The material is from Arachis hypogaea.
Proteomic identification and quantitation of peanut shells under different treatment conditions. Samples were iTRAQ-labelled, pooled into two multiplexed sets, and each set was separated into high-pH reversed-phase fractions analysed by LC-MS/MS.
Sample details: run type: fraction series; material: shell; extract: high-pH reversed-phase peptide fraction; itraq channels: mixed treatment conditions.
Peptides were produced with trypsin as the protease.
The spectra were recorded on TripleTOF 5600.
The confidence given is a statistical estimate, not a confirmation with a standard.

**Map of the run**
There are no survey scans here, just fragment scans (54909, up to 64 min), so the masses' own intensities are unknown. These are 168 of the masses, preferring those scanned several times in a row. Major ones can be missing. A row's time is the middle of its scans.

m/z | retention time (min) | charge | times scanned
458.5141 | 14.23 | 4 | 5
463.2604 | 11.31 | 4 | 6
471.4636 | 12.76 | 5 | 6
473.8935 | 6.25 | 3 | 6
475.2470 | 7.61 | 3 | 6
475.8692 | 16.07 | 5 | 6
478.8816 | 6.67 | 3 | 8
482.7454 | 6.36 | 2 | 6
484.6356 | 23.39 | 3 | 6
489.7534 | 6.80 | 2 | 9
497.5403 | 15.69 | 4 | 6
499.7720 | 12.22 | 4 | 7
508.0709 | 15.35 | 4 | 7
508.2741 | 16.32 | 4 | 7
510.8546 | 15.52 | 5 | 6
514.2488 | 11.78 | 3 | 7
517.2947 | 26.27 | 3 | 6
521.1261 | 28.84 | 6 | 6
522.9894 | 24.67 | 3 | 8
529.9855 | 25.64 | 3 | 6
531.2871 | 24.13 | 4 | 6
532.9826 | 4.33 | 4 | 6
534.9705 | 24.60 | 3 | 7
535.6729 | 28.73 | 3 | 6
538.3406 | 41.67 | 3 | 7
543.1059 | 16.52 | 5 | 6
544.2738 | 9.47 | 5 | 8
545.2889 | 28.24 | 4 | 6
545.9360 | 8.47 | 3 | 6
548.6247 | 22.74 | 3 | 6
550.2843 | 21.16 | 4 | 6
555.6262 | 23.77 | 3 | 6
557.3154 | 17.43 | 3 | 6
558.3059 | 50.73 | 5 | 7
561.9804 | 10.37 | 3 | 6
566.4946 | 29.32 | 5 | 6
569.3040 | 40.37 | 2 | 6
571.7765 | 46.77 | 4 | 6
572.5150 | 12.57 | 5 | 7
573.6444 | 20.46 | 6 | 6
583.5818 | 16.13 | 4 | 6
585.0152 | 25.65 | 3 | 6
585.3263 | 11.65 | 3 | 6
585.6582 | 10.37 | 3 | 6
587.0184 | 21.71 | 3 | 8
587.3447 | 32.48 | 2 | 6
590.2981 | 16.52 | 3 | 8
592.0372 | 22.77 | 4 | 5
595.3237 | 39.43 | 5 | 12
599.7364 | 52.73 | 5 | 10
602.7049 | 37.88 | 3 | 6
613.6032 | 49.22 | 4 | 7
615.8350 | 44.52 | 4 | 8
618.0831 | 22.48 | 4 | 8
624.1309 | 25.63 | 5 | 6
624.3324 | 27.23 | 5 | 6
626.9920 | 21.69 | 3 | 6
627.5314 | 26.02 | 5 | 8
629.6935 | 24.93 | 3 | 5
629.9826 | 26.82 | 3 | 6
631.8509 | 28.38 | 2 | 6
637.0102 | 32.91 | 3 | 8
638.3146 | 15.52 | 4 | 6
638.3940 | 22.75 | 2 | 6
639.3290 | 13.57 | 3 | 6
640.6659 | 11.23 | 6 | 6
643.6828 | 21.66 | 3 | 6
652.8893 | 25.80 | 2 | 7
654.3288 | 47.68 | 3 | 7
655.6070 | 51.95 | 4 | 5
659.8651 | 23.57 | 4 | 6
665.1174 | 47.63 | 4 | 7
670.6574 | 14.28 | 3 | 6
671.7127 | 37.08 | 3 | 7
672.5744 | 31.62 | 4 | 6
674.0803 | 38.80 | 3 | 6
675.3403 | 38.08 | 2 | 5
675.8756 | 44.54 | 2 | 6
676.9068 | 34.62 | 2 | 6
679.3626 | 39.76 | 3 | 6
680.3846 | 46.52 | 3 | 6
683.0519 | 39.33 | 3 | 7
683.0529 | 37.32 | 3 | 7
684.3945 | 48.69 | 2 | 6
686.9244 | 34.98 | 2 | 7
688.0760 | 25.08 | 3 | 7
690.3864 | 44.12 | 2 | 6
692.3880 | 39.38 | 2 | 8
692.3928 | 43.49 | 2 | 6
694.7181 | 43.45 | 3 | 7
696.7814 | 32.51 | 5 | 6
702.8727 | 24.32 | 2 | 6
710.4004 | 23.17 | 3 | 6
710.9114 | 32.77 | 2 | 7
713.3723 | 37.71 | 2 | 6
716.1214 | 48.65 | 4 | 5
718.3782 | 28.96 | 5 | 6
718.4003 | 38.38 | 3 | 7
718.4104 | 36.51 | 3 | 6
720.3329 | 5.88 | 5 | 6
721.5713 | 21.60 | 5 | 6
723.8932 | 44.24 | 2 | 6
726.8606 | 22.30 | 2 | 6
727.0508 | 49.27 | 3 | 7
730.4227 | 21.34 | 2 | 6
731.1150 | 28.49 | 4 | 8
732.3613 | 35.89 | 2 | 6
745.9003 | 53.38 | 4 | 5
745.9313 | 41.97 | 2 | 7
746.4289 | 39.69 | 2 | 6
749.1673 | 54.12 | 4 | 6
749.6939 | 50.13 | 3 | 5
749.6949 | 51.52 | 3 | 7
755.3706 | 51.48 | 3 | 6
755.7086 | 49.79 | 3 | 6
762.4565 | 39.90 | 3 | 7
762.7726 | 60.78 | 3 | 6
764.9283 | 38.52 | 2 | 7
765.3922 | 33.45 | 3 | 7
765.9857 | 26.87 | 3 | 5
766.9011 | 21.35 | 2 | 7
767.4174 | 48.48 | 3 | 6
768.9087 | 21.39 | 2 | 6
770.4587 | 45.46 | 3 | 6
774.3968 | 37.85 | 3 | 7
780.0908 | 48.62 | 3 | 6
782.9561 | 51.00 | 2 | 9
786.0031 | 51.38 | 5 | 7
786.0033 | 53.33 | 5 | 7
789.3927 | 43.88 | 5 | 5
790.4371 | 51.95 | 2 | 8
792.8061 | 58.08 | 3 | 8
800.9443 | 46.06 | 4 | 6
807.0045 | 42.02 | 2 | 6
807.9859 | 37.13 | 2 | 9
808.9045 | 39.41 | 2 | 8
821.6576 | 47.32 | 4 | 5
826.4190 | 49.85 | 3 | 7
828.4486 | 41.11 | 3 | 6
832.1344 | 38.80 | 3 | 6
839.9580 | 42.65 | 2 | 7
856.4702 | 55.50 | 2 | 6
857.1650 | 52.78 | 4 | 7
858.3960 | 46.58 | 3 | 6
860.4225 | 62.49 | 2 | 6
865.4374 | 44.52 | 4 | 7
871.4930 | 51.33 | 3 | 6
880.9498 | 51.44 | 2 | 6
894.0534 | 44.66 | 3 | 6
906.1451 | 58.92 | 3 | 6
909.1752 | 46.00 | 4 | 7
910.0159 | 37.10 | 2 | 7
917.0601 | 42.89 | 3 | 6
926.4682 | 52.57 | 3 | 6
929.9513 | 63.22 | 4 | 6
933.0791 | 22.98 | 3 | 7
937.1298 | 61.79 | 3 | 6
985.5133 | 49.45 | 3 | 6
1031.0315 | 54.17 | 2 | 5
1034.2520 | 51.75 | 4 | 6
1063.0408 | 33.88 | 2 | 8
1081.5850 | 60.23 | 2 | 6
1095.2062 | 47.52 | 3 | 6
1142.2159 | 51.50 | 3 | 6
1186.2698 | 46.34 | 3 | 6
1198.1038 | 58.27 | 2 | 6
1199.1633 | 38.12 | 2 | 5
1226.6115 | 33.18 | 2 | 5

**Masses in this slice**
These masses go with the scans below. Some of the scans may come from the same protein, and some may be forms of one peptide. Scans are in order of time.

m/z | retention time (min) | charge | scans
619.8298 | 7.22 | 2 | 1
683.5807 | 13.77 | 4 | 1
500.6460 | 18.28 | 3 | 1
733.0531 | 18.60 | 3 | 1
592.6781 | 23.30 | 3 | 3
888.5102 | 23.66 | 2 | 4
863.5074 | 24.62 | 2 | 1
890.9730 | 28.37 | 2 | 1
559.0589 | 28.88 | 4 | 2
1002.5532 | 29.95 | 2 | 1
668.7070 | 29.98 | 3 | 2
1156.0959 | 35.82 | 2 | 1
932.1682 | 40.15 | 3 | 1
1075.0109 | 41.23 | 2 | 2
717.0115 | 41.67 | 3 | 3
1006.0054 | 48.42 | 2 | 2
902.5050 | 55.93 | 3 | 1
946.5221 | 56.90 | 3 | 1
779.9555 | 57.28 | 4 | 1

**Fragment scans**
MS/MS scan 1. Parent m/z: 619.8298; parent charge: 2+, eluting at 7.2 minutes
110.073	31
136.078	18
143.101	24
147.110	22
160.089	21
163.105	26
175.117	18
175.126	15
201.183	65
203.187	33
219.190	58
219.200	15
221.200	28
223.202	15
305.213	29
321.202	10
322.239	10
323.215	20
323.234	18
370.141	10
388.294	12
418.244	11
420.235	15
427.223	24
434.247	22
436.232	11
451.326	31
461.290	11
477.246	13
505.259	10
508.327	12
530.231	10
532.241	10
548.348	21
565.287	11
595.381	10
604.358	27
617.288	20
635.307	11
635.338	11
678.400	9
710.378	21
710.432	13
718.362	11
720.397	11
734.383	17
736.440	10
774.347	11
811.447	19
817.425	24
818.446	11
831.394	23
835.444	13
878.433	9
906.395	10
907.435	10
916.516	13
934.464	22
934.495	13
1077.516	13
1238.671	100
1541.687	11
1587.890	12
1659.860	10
Fragment ions: 136.078 imm Y, 175.117 y1, 434.247 b1, 604.358 b3, 617.288 y5-H2O, 635.307 y5, 734.383 y6
What it could be:
1. [+304.2054]-EAVAPYER - 90%
Protein: monodehydroascorbate reductase (NADH) (Ahy_A02g005596, A0A445E7N6)

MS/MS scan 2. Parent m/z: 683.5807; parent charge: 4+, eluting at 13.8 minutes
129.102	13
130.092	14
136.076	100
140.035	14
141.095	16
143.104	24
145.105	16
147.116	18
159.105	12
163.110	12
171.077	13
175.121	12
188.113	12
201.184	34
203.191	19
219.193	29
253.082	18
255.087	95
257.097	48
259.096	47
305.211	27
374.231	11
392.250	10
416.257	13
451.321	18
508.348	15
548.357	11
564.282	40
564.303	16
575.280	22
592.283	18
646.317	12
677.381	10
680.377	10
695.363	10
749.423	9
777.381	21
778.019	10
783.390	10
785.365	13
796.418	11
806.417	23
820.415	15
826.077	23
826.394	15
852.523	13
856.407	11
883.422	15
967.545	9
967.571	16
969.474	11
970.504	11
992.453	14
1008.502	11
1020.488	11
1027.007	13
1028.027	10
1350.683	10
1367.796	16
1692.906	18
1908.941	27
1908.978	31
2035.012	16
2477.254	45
Fragment ions: 175.121 y1, 305.211 cleaved tag, 392.250 b1, 695.363 y12(2+), 992.453 b17-NH3(2+)
What it could be:
1. [+304.2054]-SEQGMTTSSAGSMTPRSPLM[+15.9949]TPR selected as M+1 - 15%
2. [+304.2054]-SDGLISDLSQADSPGSHERGQDR - 10%
3. [+304.2054]-SEQGMTTSSAGSM[+15.9949]TPRSPLMTPR selected as M+1 - 5%
Protein: non-specific serine/threonine protein kinase (Ahy_A05g022775, A0A445D1U0), if the peptide is right

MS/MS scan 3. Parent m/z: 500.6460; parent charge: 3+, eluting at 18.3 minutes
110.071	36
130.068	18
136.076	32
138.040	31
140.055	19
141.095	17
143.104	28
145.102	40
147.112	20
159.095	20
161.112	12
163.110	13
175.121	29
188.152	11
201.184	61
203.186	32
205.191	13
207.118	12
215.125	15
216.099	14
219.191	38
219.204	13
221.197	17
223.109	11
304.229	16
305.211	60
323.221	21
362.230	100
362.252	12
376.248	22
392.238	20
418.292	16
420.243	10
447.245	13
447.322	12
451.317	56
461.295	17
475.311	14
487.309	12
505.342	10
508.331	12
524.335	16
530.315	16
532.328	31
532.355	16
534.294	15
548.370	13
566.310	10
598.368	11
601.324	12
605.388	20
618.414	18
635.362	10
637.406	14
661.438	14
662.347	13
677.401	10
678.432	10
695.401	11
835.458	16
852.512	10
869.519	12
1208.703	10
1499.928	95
Fragment ions: 175.121 y1, 305.211 cleaved tag, 362.230 b1, 447.322 a2, 475.311 b2, 524.335 y4-NH3, 637.406 y5-NH3, 852.512 y7-NH3, 869.519 y7, 1499.928 precursor
What it could be:
1. [+304.2054]-GIGVTNILRPR - 90%
Protein: 5-oxoprolinase (Ahy_A02g008171, A0A445EEG1)

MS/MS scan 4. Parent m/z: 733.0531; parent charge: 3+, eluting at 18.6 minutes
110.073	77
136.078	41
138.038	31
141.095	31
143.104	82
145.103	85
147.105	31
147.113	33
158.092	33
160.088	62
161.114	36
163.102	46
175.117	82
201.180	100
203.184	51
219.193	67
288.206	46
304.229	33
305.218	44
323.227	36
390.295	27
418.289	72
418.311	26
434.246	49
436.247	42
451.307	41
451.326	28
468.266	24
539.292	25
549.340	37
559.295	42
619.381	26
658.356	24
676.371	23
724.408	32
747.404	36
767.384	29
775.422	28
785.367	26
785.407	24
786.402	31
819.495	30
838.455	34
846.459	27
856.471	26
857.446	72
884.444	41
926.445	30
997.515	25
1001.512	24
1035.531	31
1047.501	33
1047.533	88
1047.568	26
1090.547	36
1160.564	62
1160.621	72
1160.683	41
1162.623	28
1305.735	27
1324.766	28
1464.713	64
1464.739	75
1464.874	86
Fragment ions: 110.073 imm H, 158.092 y1-NH3, 175.117 y1, 390.295 a1, 418.289 b1, 559.295 y5, 658.356 y6, 775.422 b4, 786.402 y7, 846.459 b13-H2O(2+), 857.446 y8, 1090.547 b7
What it could be:
1. [+304.2054]-IQDNLSDLHAQVAANQR - 90%
Protein: 5-oxoprolinase (Ahy_A02g008171, A0A445EEG1)

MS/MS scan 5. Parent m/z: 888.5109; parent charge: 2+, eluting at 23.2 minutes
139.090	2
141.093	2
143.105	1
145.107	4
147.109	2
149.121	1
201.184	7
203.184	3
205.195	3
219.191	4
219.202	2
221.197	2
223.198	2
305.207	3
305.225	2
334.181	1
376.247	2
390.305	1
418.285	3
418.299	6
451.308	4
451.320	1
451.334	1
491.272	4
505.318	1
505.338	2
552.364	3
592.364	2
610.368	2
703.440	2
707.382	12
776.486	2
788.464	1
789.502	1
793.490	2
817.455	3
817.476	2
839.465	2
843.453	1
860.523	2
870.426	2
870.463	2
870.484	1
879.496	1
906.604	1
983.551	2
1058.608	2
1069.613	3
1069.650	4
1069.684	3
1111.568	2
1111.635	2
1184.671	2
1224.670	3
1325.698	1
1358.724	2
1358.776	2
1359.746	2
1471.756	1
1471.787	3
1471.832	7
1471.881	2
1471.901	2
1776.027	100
Fragment ions: 390.305 a1, 418.299 b1, 451.320 y1, 505.338 b2, 552.364 y2, 592.364 b3, 707.382 b4, 776.486 y4-NH3, 870.463 b5, 906.604 y5, 983.551 b6, 1069.650 y6, 1184.671 y7, 1224.670 b8, 1358.724 y9
What it could be:
1. [+304.2054]-LSSN[+0.9840]YIQLTK[+304.2054] - 99%
Protein: Agglutinin (Ahy_B09g099017, A0A444XSM6)

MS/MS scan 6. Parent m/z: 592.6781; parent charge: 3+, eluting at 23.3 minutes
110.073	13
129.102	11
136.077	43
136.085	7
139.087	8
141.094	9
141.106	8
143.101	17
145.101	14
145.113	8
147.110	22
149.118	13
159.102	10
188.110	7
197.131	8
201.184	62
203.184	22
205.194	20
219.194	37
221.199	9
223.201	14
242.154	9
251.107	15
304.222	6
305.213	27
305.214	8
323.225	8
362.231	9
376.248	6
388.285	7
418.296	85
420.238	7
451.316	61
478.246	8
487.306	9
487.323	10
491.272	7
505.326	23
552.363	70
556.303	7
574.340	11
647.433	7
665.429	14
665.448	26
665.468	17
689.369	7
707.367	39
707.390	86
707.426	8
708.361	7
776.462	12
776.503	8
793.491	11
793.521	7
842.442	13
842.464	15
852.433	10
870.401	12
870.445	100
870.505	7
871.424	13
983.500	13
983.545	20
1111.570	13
Same neutral mass as scan 5, at another charge and at about the same time. Shared peaks include that scan's b1, b2, b4, b5, b6, y1 and y2.
Fragment ions: 136.077 imm Y, 305.213 cleaved tag, 418.296 b1, 451.316 y1, 487.323 b2-H2O, 505.326 b2, 552.363 y2, 574.340 b3-H2O, 647.433 y3-H2O, 665.448 y3, 689.369 b4-H2O, 707.390 b4, 793.521 y4, 852.433 b5-H2O, 870.445 b5, 983.545 b6
What it could be:
1. [+304.2054]-LSSN[+0.9840]YIQLTK[+304.2054] - 99%
Protein: Agglutinin (Ahy_B09g099017, A0A444XSM6)

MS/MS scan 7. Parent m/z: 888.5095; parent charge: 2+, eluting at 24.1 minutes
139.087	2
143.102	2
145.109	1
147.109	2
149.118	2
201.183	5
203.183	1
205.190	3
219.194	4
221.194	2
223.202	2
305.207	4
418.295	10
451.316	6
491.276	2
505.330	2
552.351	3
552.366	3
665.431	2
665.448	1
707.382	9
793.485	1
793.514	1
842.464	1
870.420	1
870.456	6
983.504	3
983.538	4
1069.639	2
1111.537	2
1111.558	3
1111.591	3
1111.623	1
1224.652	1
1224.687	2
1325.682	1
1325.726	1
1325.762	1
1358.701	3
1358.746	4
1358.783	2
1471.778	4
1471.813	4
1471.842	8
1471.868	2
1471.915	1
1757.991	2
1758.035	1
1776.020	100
The same precursor as scan 5. The peaks in common include that scan's b4, b5, b6, b8, y1, y2, y6 and y9.
Fragment ions: 418.295 b1, 451.316 y1, 505.330 b2, 552.366 y2, 665.448 y3, 707.382 b4, 793.514 y4, 870.456 b5, 983.538 b6, 1069.639 y6, 1111.591 b7, 1224.687 b8, 1325.726 b9, 1358.746 y9
What it could be:
1. [+304.2054]-LSSN[+0.9840]YIQLTK[+304.2054] - 95%
Protein: Agglutinin (Ahy_B09g099017, A0A444XSM6)

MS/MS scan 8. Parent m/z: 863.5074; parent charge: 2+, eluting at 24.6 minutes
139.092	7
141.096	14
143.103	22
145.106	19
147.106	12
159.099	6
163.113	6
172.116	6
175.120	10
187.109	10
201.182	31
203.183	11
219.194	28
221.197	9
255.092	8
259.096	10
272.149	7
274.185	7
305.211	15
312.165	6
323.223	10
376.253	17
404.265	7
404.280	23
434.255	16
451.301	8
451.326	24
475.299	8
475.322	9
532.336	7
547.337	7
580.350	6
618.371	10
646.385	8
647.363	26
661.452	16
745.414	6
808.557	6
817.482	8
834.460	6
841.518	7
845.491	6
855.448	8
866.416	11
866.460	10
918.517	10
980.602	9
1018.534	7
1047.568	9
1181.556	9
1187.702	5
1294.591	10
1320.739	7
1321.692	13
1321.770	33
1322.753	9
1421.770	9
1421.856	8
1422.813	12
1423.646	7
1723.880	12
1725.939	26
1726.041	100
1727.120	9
Fragment ions: 305.211 cleaved tag, 376.253 b1, 451.326 y1, 475.322 b2, 532.336 b3, 647.363 b4, 661.452 y3, 817.482 b6, 918.517 b7, 980.602 y6, 1047.568 b8-H2O, 1726.041 precursor
What it could be:
1. [+304.2054]-AVGDVATFPLK[+304.2054] - 99%
Protein: monodehydroascorbate reductase (NADH) (Ahy_A02g005596, A0A445E7N6)

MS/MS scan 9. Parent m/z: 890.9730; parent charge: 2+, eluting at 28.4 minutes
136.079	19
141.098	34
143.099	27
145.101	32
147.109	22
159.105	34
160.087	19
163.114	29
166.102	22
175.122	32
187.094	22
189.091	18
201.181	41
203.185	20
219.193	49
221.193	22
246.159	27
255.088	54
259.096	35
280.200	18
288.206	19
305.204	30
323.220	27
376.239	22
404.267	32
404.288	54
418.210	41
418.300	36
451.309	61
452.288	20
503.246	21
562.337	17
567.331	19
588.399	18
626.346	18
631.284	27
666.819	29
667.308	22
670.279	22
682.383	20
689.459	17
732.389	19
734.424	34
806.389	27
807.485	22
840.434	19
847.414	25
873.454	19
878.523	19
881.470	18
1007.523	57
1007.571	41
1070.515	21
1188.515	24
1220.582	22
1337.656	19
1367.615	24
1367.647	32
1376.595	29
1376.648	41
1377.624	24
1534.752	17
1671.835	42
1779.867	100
Fragment ions: no assignments
What it could be: none found

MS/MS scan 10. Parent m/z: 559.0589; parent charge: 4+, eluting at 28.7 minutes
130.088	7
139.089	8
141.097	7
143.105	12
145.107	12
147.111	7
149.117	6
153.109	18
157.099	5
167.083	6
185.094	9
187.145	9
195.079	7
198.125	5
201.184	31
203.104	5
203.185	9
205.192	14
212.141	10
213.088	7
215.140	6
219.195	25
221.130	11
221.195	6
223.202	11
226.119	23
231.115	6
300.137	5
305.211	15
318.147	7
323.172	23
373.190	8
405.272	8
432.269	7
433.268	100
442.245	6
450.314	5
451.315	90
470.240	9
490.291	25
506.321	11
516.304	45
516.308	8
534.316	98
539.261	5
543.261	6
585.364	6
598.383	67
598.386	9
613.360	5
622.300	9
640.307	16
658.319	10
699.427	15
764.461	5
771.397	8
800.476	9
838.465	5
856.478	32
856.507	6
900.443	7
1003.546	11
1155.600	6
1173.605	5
Fragment ions: 198.125 internal PQ-CO, 226.119 internal PQ, 305.211 cleaved tag, 323.172 internal PPQ, 405.272 a1, 433.268 b1, 451.315 y1, 470.240 internal PPQF, 506.321 a2, 516.308 b2-H2O, 534.316 b2, 598.386 y2, 613.360 b3-H2O, 658.319 internal PPQFST, 699.427 y3, 800.476 y4, 838.465 b5-H2O, 856.478 b5, 1003.546 b6, 1173.605 b8-H2O
What it could be:
1. [+304.2054]-QTPPQFSTIETTFK[+304.2054] - 99%
Protein: Agglutinin (Ahy_B09g099017, A0A444XSM6)

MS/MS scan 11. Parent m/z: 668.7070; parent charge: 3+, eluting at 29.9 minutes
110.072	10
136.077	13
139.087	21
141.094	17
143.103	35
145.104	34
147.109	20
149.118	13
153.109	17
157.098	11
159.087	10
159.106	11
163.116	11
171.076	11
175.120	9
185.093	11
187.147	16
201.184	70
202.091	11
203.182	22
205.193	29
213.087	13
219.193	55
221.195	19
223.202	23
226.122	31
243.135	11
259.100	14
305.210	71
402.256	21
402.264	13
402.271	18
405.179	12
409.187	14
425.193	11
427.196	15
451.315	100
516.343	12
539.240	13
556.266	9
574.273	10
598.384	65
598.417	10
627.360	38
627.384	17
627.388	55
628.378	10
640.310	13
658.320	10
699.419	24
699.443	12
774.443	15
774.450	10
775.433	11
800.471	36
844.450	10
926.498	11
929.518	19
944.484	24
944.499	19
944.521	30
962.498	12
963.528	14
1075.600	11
Against scan 10, the neutral mass is about 229.11 Da lighter. Recurring here: that scan's y1, y2, y3 and y4. Shifted by that mass: that scan's b5 to 627.384 (b3 here), b6 to 774.443 (b4 here).
Fragment ions: 305.210 cleaved tag, 402.264 b1, 451.315 y1, 598.384 y2, 627.384 b3, 699.443 y3, 774.443 b4, 800.471 y4, 844.450 b5-NH3, 929.518 y5, 944.521 b6-H2O, 1075.600 b7
What it could be:
1. [+304.2054]-PPQFSTIETTFK[+304.2054] - 99%
Protein: Agglutinin (Ahy_B09g099017, A0A444XSM6)

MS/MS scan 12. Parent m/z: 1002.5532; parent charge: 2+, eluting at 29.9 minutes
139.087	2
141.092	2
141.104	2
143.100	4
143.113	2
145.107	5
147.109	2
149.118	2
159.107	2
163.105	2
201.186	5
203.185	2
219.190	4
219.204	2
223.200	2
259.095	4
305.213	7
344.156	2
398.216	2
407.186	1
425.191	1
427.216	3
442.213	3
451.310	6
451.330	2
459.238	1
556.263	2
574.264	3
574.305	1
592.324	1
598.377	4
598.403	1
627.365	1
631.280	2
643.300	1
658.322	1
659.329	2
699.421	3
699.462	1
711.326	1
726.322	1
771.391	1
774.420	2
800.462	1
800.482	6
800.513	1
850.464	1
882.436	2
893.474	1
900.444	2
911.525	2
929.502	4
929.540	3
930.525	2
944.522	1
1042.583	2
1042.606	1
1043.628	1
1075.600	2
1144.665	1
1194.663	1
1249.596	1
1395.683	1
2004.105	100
Same neutral mass as scan 11, in a different charge state and at about the same time. Recurring here: that scan's b7, y1, y2 and y4.
Fragment ions: 451.310 y1, 598.377 y2, 627.365 b3, 699.421 y3, 774.420 b4, 800.482 y4, 911.525 y5-H2O, 929.540 y5, 944.522 b6-H2O, 1042.606 y6, 1075.600 b7, 2004.105 precursor
What it could be:
1. [+304.2054]-PPQFSTIETTFK[+304.2054] - 90%
Protein: Agglutinin (Ahy_B09g099017, A0A444XSM6)

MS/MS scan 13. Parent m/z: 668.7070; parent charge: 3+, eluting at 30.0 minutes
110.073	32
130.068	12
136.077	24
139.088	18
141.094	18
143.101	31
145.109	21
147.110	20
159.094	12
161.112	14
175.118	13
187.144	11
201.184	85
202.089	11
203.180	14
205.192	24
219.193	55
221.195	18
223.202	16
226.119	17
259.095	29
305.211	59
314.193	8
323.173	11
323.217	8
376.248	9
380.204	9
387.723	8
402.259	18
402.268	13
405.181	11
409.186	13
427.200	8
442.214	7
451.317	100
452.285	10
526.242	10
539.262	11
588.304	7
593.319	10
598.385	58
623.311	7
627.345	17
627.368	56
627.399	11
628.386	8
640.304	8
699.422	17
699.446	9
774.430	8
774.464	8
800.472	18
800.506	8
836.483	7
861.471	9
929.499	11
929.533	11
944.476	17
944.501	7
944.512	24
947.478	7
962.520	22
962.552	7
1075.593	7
The same precursor as scan 11 and at about the same time. Recurring here: that scan's b1, b4, b7, y1, y2, y3, y4 and y5.
Fragment ions: 305.211 cleaved tag, 402.268 b1, 451.317 y1, 598.385 y2, 627.368 b3, 699.446 y3, 774.430 b4, 800.472 y4, 861.471 b5, 929.533 y5, 944.512 b6-H2O, 962.520 b6, 1075.593 b7
What it could be:
1. [+304.2054]-PPQFSTIETTFK[+304.2054] - 99%
Protein: Agglutinin (Ahy_B09g099017, A0A444XSM6)

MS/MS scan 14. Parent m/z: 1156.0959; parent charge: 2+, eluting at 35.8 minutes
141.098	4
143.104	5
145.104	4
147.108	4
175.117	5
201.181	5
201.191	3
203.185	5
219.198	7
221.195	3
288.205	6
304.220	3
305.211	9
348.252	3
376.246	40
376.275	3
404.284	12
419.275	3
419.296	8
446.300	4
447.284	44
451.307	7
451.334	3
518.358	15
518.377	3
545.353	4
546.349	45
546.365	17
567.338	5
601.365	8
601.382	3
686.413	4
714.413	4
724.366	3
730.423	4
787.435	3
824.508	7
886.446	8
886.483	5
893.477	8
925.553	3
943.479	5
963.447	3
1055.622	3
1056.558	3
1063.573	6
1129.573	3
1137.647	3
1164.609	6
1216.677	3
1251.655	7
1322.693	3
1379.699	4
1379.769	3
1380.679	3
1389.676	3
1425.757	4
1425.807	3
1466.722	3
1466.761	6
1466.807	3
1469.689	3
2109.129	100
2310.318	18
Fragment ions: 305.211 cleaved tag, 404.284 b1, 451.307 y1, 567.338 b2, 686.413 a3, 714.413 b3, 824.508 y4, 886.446 b5, 925.553 y5, 943.479 b6, 1129.573 b7, 1425.757 y9, 1469.689 b10-H2O
What it could be:
1. [+304.2054]-VYFGN[+0.9840]GWQETPLYK[+304.2054] - 80%
Protein: 5-oxoprolinase (Ahy_A02g008171, A0A445EEG1), if the peptide is right

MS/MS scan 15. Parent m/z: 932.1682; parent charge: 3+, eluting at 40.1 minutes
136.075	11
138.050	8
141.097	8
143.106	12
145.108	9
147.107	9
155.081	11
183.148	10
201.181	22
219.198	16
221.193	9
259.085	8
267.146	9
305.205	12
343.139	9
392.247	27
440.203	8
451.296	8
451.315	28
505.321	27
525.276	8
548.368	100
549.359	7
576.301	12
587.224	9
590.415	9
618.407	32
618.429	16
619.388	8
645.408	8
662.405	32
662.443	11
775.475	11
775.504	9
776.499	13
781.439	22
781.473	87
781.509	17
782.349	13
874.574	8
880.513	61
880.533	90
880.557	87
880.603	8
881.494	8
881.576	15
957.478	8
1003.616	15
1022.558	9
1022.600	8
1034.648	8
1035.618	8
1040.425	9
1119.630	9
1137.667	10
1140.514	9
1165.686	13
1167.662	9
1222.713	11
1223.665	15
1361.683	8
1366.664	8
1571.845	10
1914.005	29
Fragment ions: 136.075 imm Y, 155.081 internal PG, 343.139 internal PGMG, 392.247 b1, 451.315 y1, 505.321 b2, 548.368 y2, 590.415 a3, 618.407 b3, 662.405 y3, 775.504 y4, 781.473 b4, 874.574 y5, 880.533 b5, 957.478 y15(2+), 1003.616 y6, 1571.845 y11, 1914.005 y15
What it could be:
1. [+304.2054]-SILYVPGMGPLN[+0.9840]NEEVINPK[+304.2054] selected as M+1 - 35%
2. [+304.2054]-SILYVPGMGPLNN[+0.9840]EEVINPK[+304.2054] selected as M+1 - 25%
3. [+304.2054]-SILYVPGMGPLN[+0.9840]N[+0.9840]EEVINPK[+304.2054] - 5%
A deamidated peptide is hard to tell from a heavier isotope of the unmodified one.
Protein: Histidine kinase/HSP90-like ATPase domain-containing protein (Ahy_B05g076766, A0A444Z3X1), if the peptide is right

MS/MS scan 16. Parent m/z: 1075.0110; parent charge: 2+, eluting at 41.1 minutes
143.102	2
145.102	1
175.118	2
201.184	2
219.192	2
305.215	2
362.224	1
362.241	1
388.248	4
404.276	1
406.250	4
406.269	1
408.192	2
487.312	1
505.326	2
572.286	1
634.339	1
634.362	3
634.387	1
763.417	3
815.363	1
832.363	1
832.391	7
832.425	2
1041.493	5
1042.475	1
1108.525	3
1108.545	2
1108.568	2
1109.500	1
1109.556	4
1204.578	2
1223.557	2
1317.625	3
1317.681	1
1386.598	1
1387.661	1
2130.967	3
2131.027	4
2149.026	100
Fragment ions: 175.118 y1, 408.192 y3-NH3, 487.312 b2-H2O, 505.326 b2, 572.286 y4, 634.362 b3, 763.417 b4, 815.363 y6-NH3, 832.391 y6, 1041.493 b6, 1108.545 y8, 1204.578 b7, 1223.557 y9, 2149.026 precursor
What it could be:
1. [+304.2054]-TVEEYDYLPYFYSR - 99%
Protein: monodehydroascorbate reductase (NADH) (Ahy_A02g005596, A0A445E7N6)

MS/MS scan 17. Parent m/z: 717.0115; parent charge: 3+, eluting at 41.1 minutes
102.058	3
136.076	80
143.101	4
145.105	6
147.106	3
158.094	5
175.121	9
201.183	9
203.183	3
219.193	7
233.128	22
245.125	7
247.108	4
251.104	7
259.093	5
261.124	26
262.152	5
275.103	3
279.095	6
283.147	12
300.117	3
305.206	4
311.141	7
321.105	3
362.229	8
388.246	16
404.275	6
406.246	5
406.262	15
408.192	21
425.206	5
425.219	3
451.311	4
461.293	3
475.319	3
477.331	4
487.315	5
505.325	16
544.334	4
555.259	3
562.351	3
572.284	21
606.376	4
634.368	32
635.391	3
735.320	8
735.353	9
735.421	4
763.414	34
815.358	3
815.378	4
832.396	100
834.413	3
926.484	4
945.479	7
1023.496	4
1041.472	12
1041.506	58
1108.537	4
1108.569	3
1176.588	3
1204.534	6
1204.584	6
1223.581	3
Same neutral mass as scan 16, at another charge and at about the same time. Shared peaks include that scan's b4, b6, b7, y1, y4, y6, y8 and y9.
Fragment ions: 136.076 imm Y, 158.094 y1-NH3, 175.121 y1, 233.128 internal PY-CO, 245.125 y2-NH3, 251.104 internal YS, 259.093 internal EE, 261.124 internal PY, 262.152 y2, 283.147 internal YF-CO, 311.141 internal YF, 406.262 b1, 408.192 y3-NH3, 425.219 y3, 477.331 a2, 487.315 b2-H2O, 505.325 b2, 555.259 y4-NH3, 572.284 y4, 606.376 a3, 634.368 b3, 735.353 y5, 735.421 a4, 763.414 b4, 815.378 y6-NH3, 832.396 y6, 926.484 b5, 945.479 y7, 1023.496 b6-H2O, 1041.506 b6, 1108.537 y8, 1204.584 b7, 1223.581 y9
What it could be:
1. [+304.2054]-TVEEYDYLPYFYSR - 99%
Protein: monodehydroascorbate reductase (NADH) (Ahy_A02g005596, A0A445E7N6)

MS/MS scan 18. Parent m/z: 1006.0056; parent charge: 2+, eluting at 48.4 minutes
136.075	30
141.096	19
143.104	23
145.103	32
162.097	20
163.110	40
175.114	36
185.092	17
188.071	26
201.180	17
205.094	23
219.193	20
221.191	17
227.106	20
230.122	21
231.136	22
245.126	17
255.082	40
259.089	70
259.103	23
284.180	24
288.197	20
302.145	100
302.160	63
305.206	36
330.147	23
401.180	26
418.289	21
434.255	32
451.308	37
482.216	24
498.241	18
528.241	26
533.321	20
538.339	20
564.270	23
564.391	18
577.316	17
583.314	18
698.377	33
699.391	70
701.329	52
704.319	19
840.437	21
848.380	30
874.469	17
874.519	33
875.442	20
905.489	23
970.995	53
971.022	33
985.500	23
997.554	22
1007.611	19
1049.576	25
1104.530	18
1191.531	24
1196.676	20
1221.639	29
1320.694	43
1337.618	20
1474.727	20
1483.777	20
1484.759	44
Fragment ions: 136.075 imm Y, 205.094 y1, 302.145 y2, 305.206 cleaved tag, 418.289 b1, 528.241 y4, 874.469 b5, 1221.639 b8, 1320.694 b9, 1483.777 b10
What it could be:
1. [+304.2054]-LNNLDVTM[+15.9949]VYPEPW - 50%
Protein: monodehydroascorbate reductase (NADH) (Ahy_A02g005596, A0A445E7N6), if the peptide is right

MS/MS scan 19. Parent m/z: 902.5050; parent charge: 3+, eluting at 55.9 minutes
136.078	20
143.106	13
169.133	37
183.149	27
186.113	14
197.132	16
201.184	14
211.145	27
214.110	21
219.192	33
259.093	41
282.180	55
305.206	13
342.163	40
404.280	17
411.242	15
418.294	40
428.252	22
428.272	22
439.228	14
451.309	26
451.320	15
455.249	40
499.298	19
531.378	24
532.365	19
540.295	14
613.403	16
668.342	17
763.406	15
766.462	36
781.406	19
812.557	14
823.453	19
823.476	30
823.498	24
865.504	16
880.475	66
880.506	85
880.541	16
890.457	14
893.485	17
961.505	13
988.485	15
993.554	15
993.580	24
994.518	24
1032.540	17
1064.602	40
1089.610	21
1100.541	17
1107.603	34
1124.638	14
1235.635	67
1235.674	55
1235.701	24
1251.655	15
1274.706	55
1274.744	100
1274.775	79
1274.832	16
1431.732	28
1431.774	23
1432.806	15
Fragment ions: no assignments
What it could be: unidentified

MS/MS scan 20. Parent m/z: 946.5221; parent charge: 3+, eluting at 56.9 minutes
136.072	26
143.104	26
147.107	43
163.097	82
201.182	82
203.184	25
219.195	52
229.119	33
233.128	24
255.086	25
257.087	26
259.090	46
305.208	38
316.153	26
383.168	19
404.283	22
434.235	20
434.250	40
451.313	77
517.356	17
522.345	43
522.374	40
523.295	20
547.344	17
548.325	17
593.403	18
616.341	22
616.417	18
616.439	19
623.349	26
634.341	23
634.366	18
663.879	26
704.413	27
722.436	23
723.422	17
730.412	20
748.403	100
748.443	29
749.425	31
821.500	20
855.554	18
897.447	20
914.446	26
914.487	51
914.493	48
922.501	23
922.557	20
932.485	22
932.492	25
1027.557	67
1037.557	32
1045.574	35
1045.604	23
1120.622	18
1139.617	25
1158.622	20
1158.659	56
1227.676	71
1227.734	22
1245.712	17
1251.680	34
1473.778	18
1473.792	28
Fragment ions: 305.208 cleaved tag, 434.250 b1, 451.313 y1, 522.345 y2, 547.344 b2, 593.403 y3, 634.366 b3, 704.413 y4-H2O, 722.436 y4, 730.412 b4-H2O, 748.403 b4, 821.500 y5, 914.487 b6-H2O, 922.557 y6, 932.492 b6, 1027.557 b7-H2O, 1037.557 y7, 1045.574 b7, 1045.604 y17(2+), 1120.622 y8-H2O, 1158.659 b8, 1227.676 b9-H2O, 1245.712 b9, 1251.680 y9, 1473.792 b11
What it could be:
1. [+304.2054]-EISNPSLLSVEIITDTVEAAK[+304.2054] - 99%
Protein: Uncharacterized protein (Ahy_A04g020840, A0A445DIP1)

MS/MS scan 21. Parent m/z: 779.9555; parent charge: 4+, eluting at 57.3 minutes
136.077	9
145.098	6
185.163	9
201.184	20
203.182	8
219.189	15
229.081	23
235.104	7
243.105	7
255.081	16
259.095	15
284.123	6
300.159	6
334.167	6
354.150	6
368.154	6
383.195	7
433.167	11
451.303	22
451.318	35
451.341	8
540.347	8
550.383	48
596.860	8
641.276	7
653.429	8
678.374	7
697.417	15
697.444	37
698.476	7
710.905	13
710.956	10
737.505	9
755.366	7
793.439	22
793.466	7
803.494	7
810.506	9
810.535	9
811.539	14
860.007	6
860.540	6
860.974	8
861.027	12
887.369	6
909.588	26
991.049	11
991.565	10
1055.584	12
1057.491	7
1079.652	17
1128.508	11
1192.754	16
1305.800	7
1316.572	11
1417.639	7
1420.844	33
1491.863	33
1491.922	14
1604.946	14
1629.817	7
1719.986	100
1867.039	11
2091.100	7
Fragment ions: 451.318 y1, 540.347 b4(2+), 550.383 y2, 653.429 b6(2+), 697.444 y3, 737.505 b1, 810.535 y4, 909.588 y5, 991.049 b12(2+), 1079.652 b4, 1192.754 b5, 1420.844 b7, 1491.922 b8, 1604.946 b9, 1719.986 b10, 1867.039 b11
What it could be:
1. [+304.2054]-K[+304.2054]LNDLLDALDFNQVVIFVK[+304.2054] - 99%
Protein: RNA helicase (Ahy_A02g009950, A0A445EIW8)

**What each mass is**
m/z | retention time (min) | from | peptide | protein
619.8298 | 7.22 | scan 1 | [+304.2054]-EAVAPYER | monodehydroascorbate reductase (NADH) (A0A445E7N6)
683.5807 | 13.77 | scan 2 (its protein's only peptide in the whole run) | [+304.2054]-SEQGMTTSSAGSMTPRSPLM[+15.9949]TPR selected as M+1 (only a guess) | non-specific serine/threonine protein kinase (A0A445D1U0), if the peptide is right (rests on one peptide)
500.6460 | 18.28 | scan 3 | [+304.2054]-GIGVTNILRPR | 5-oxoprolinase (A0A445EEG1)
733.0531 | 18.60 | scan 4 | [+304.2054]-IQDNLSDLHAQVAANQR | 5-oxoprolinase (A0A445EEG1)
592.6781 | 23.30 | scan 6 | [+304.2054]-LSSN[+0.9840]YIQLTK[+304.2054] | Agglutinin (A0A444XSM6)
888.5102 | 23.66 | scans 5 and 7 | [+304.2054]-LSSN[+0.9840]YIQLTK[+304.2054] | Agglutinin (A0A444XSM6)
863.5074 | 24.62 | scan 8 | [+304.2054]-AVGDVATFPLK[+304.2054] | monodehydroascorbate reductase (NADH) (A0A445E7N6)
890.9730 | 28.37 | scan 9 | unlabelled | -
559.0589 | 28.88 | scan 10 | [+304.2054]-QTPPQFSTIETTFK[+304.2054] | Agglutinin (A0A444XSM6)
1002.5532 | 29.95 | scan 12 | [+304.2054]-PPQFSTIETTFK[+304.2054] | Agglutinin (A0A444XSM6)
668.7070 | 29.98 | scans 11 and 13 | [+304.2054]-PPQFSTIETTFK[+304.2054] | Agglutinin (A0A444XSM6)
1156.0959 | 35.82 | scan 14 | [+304.2054]-VYFGN[+0.9840]GWQETPLYK[+304.2054] (uncertain) | 5-oxoprolinase (A0A445EEG1), if the peptide is right
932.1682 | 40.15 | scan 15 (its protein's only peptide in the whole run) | [+304.2054]-SILYVPGMGPLN[+0.9840]NEEVINPK[+304.2054] selected as M+1 (only a guess) | Histidine kinase/HSP90-like ATPase domain-containing protein (A0A444Z3X1), if the peptide is right (rests on one peptide)
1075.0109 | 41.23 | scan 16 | [+304.2054]-TVEEYDYLPYFYSR | monodehydroascorbate reductase (NADH) (A0A445E7N6)
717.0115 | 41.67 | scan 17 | [+304.2054]-TVEEYDYLPYFYSR | monodehydroascorbate reductase (NADH) (A0A445E7N6)
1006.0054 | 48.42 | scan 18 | [+304.2054]-LNNLDVTM[+15.9949]VYPEPW (uncertain) | monodehydroascorbate reductase (NADH) (A0A445E7N6), if the peptide is right
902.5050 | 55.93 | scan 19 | unlabelled | -
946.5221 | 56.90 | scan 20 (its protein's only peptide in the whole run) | [+304.2054]-EISNPSLLSVEIITDTVEAAK[+304.2054] | Uncharacterized protein (A0A445DIP1) (rests on one peptide)
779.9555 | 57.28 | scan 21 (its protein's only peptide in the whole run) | [+304.2054]-K[+304.2054]LNDLLDALDFNQVVIFVK[+304.2054] | RNA helicase (A0A445EIW8) (rests on one peptide)

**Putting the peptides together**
- Scans 1, 8, 16 and 17: 3 peptides of monodehydroascorbate reductase (NADH) (Ahy_A02g005596, A0A445E7N6). These scans cover residues 39-46, 293-303 and 336-349 of its 433 residues. Scan 18 may belong here too.
- Scans 3 and 4: 2 peptides of 5-oxoprolinase (Ahy_A02g008171, A0A445EEG1). These scans cover residues 719-729 and 1000-1016 of its 1343 residues. Scan 14 may belong here too.
- Scans 5, 6, 7, 10, 11, 12 and 13: 3 peptides of Agglutinin (Ahy_B09g099017, A0A444XSM6). These scans cover residues 53-62 and 91-104 of its 302 residues.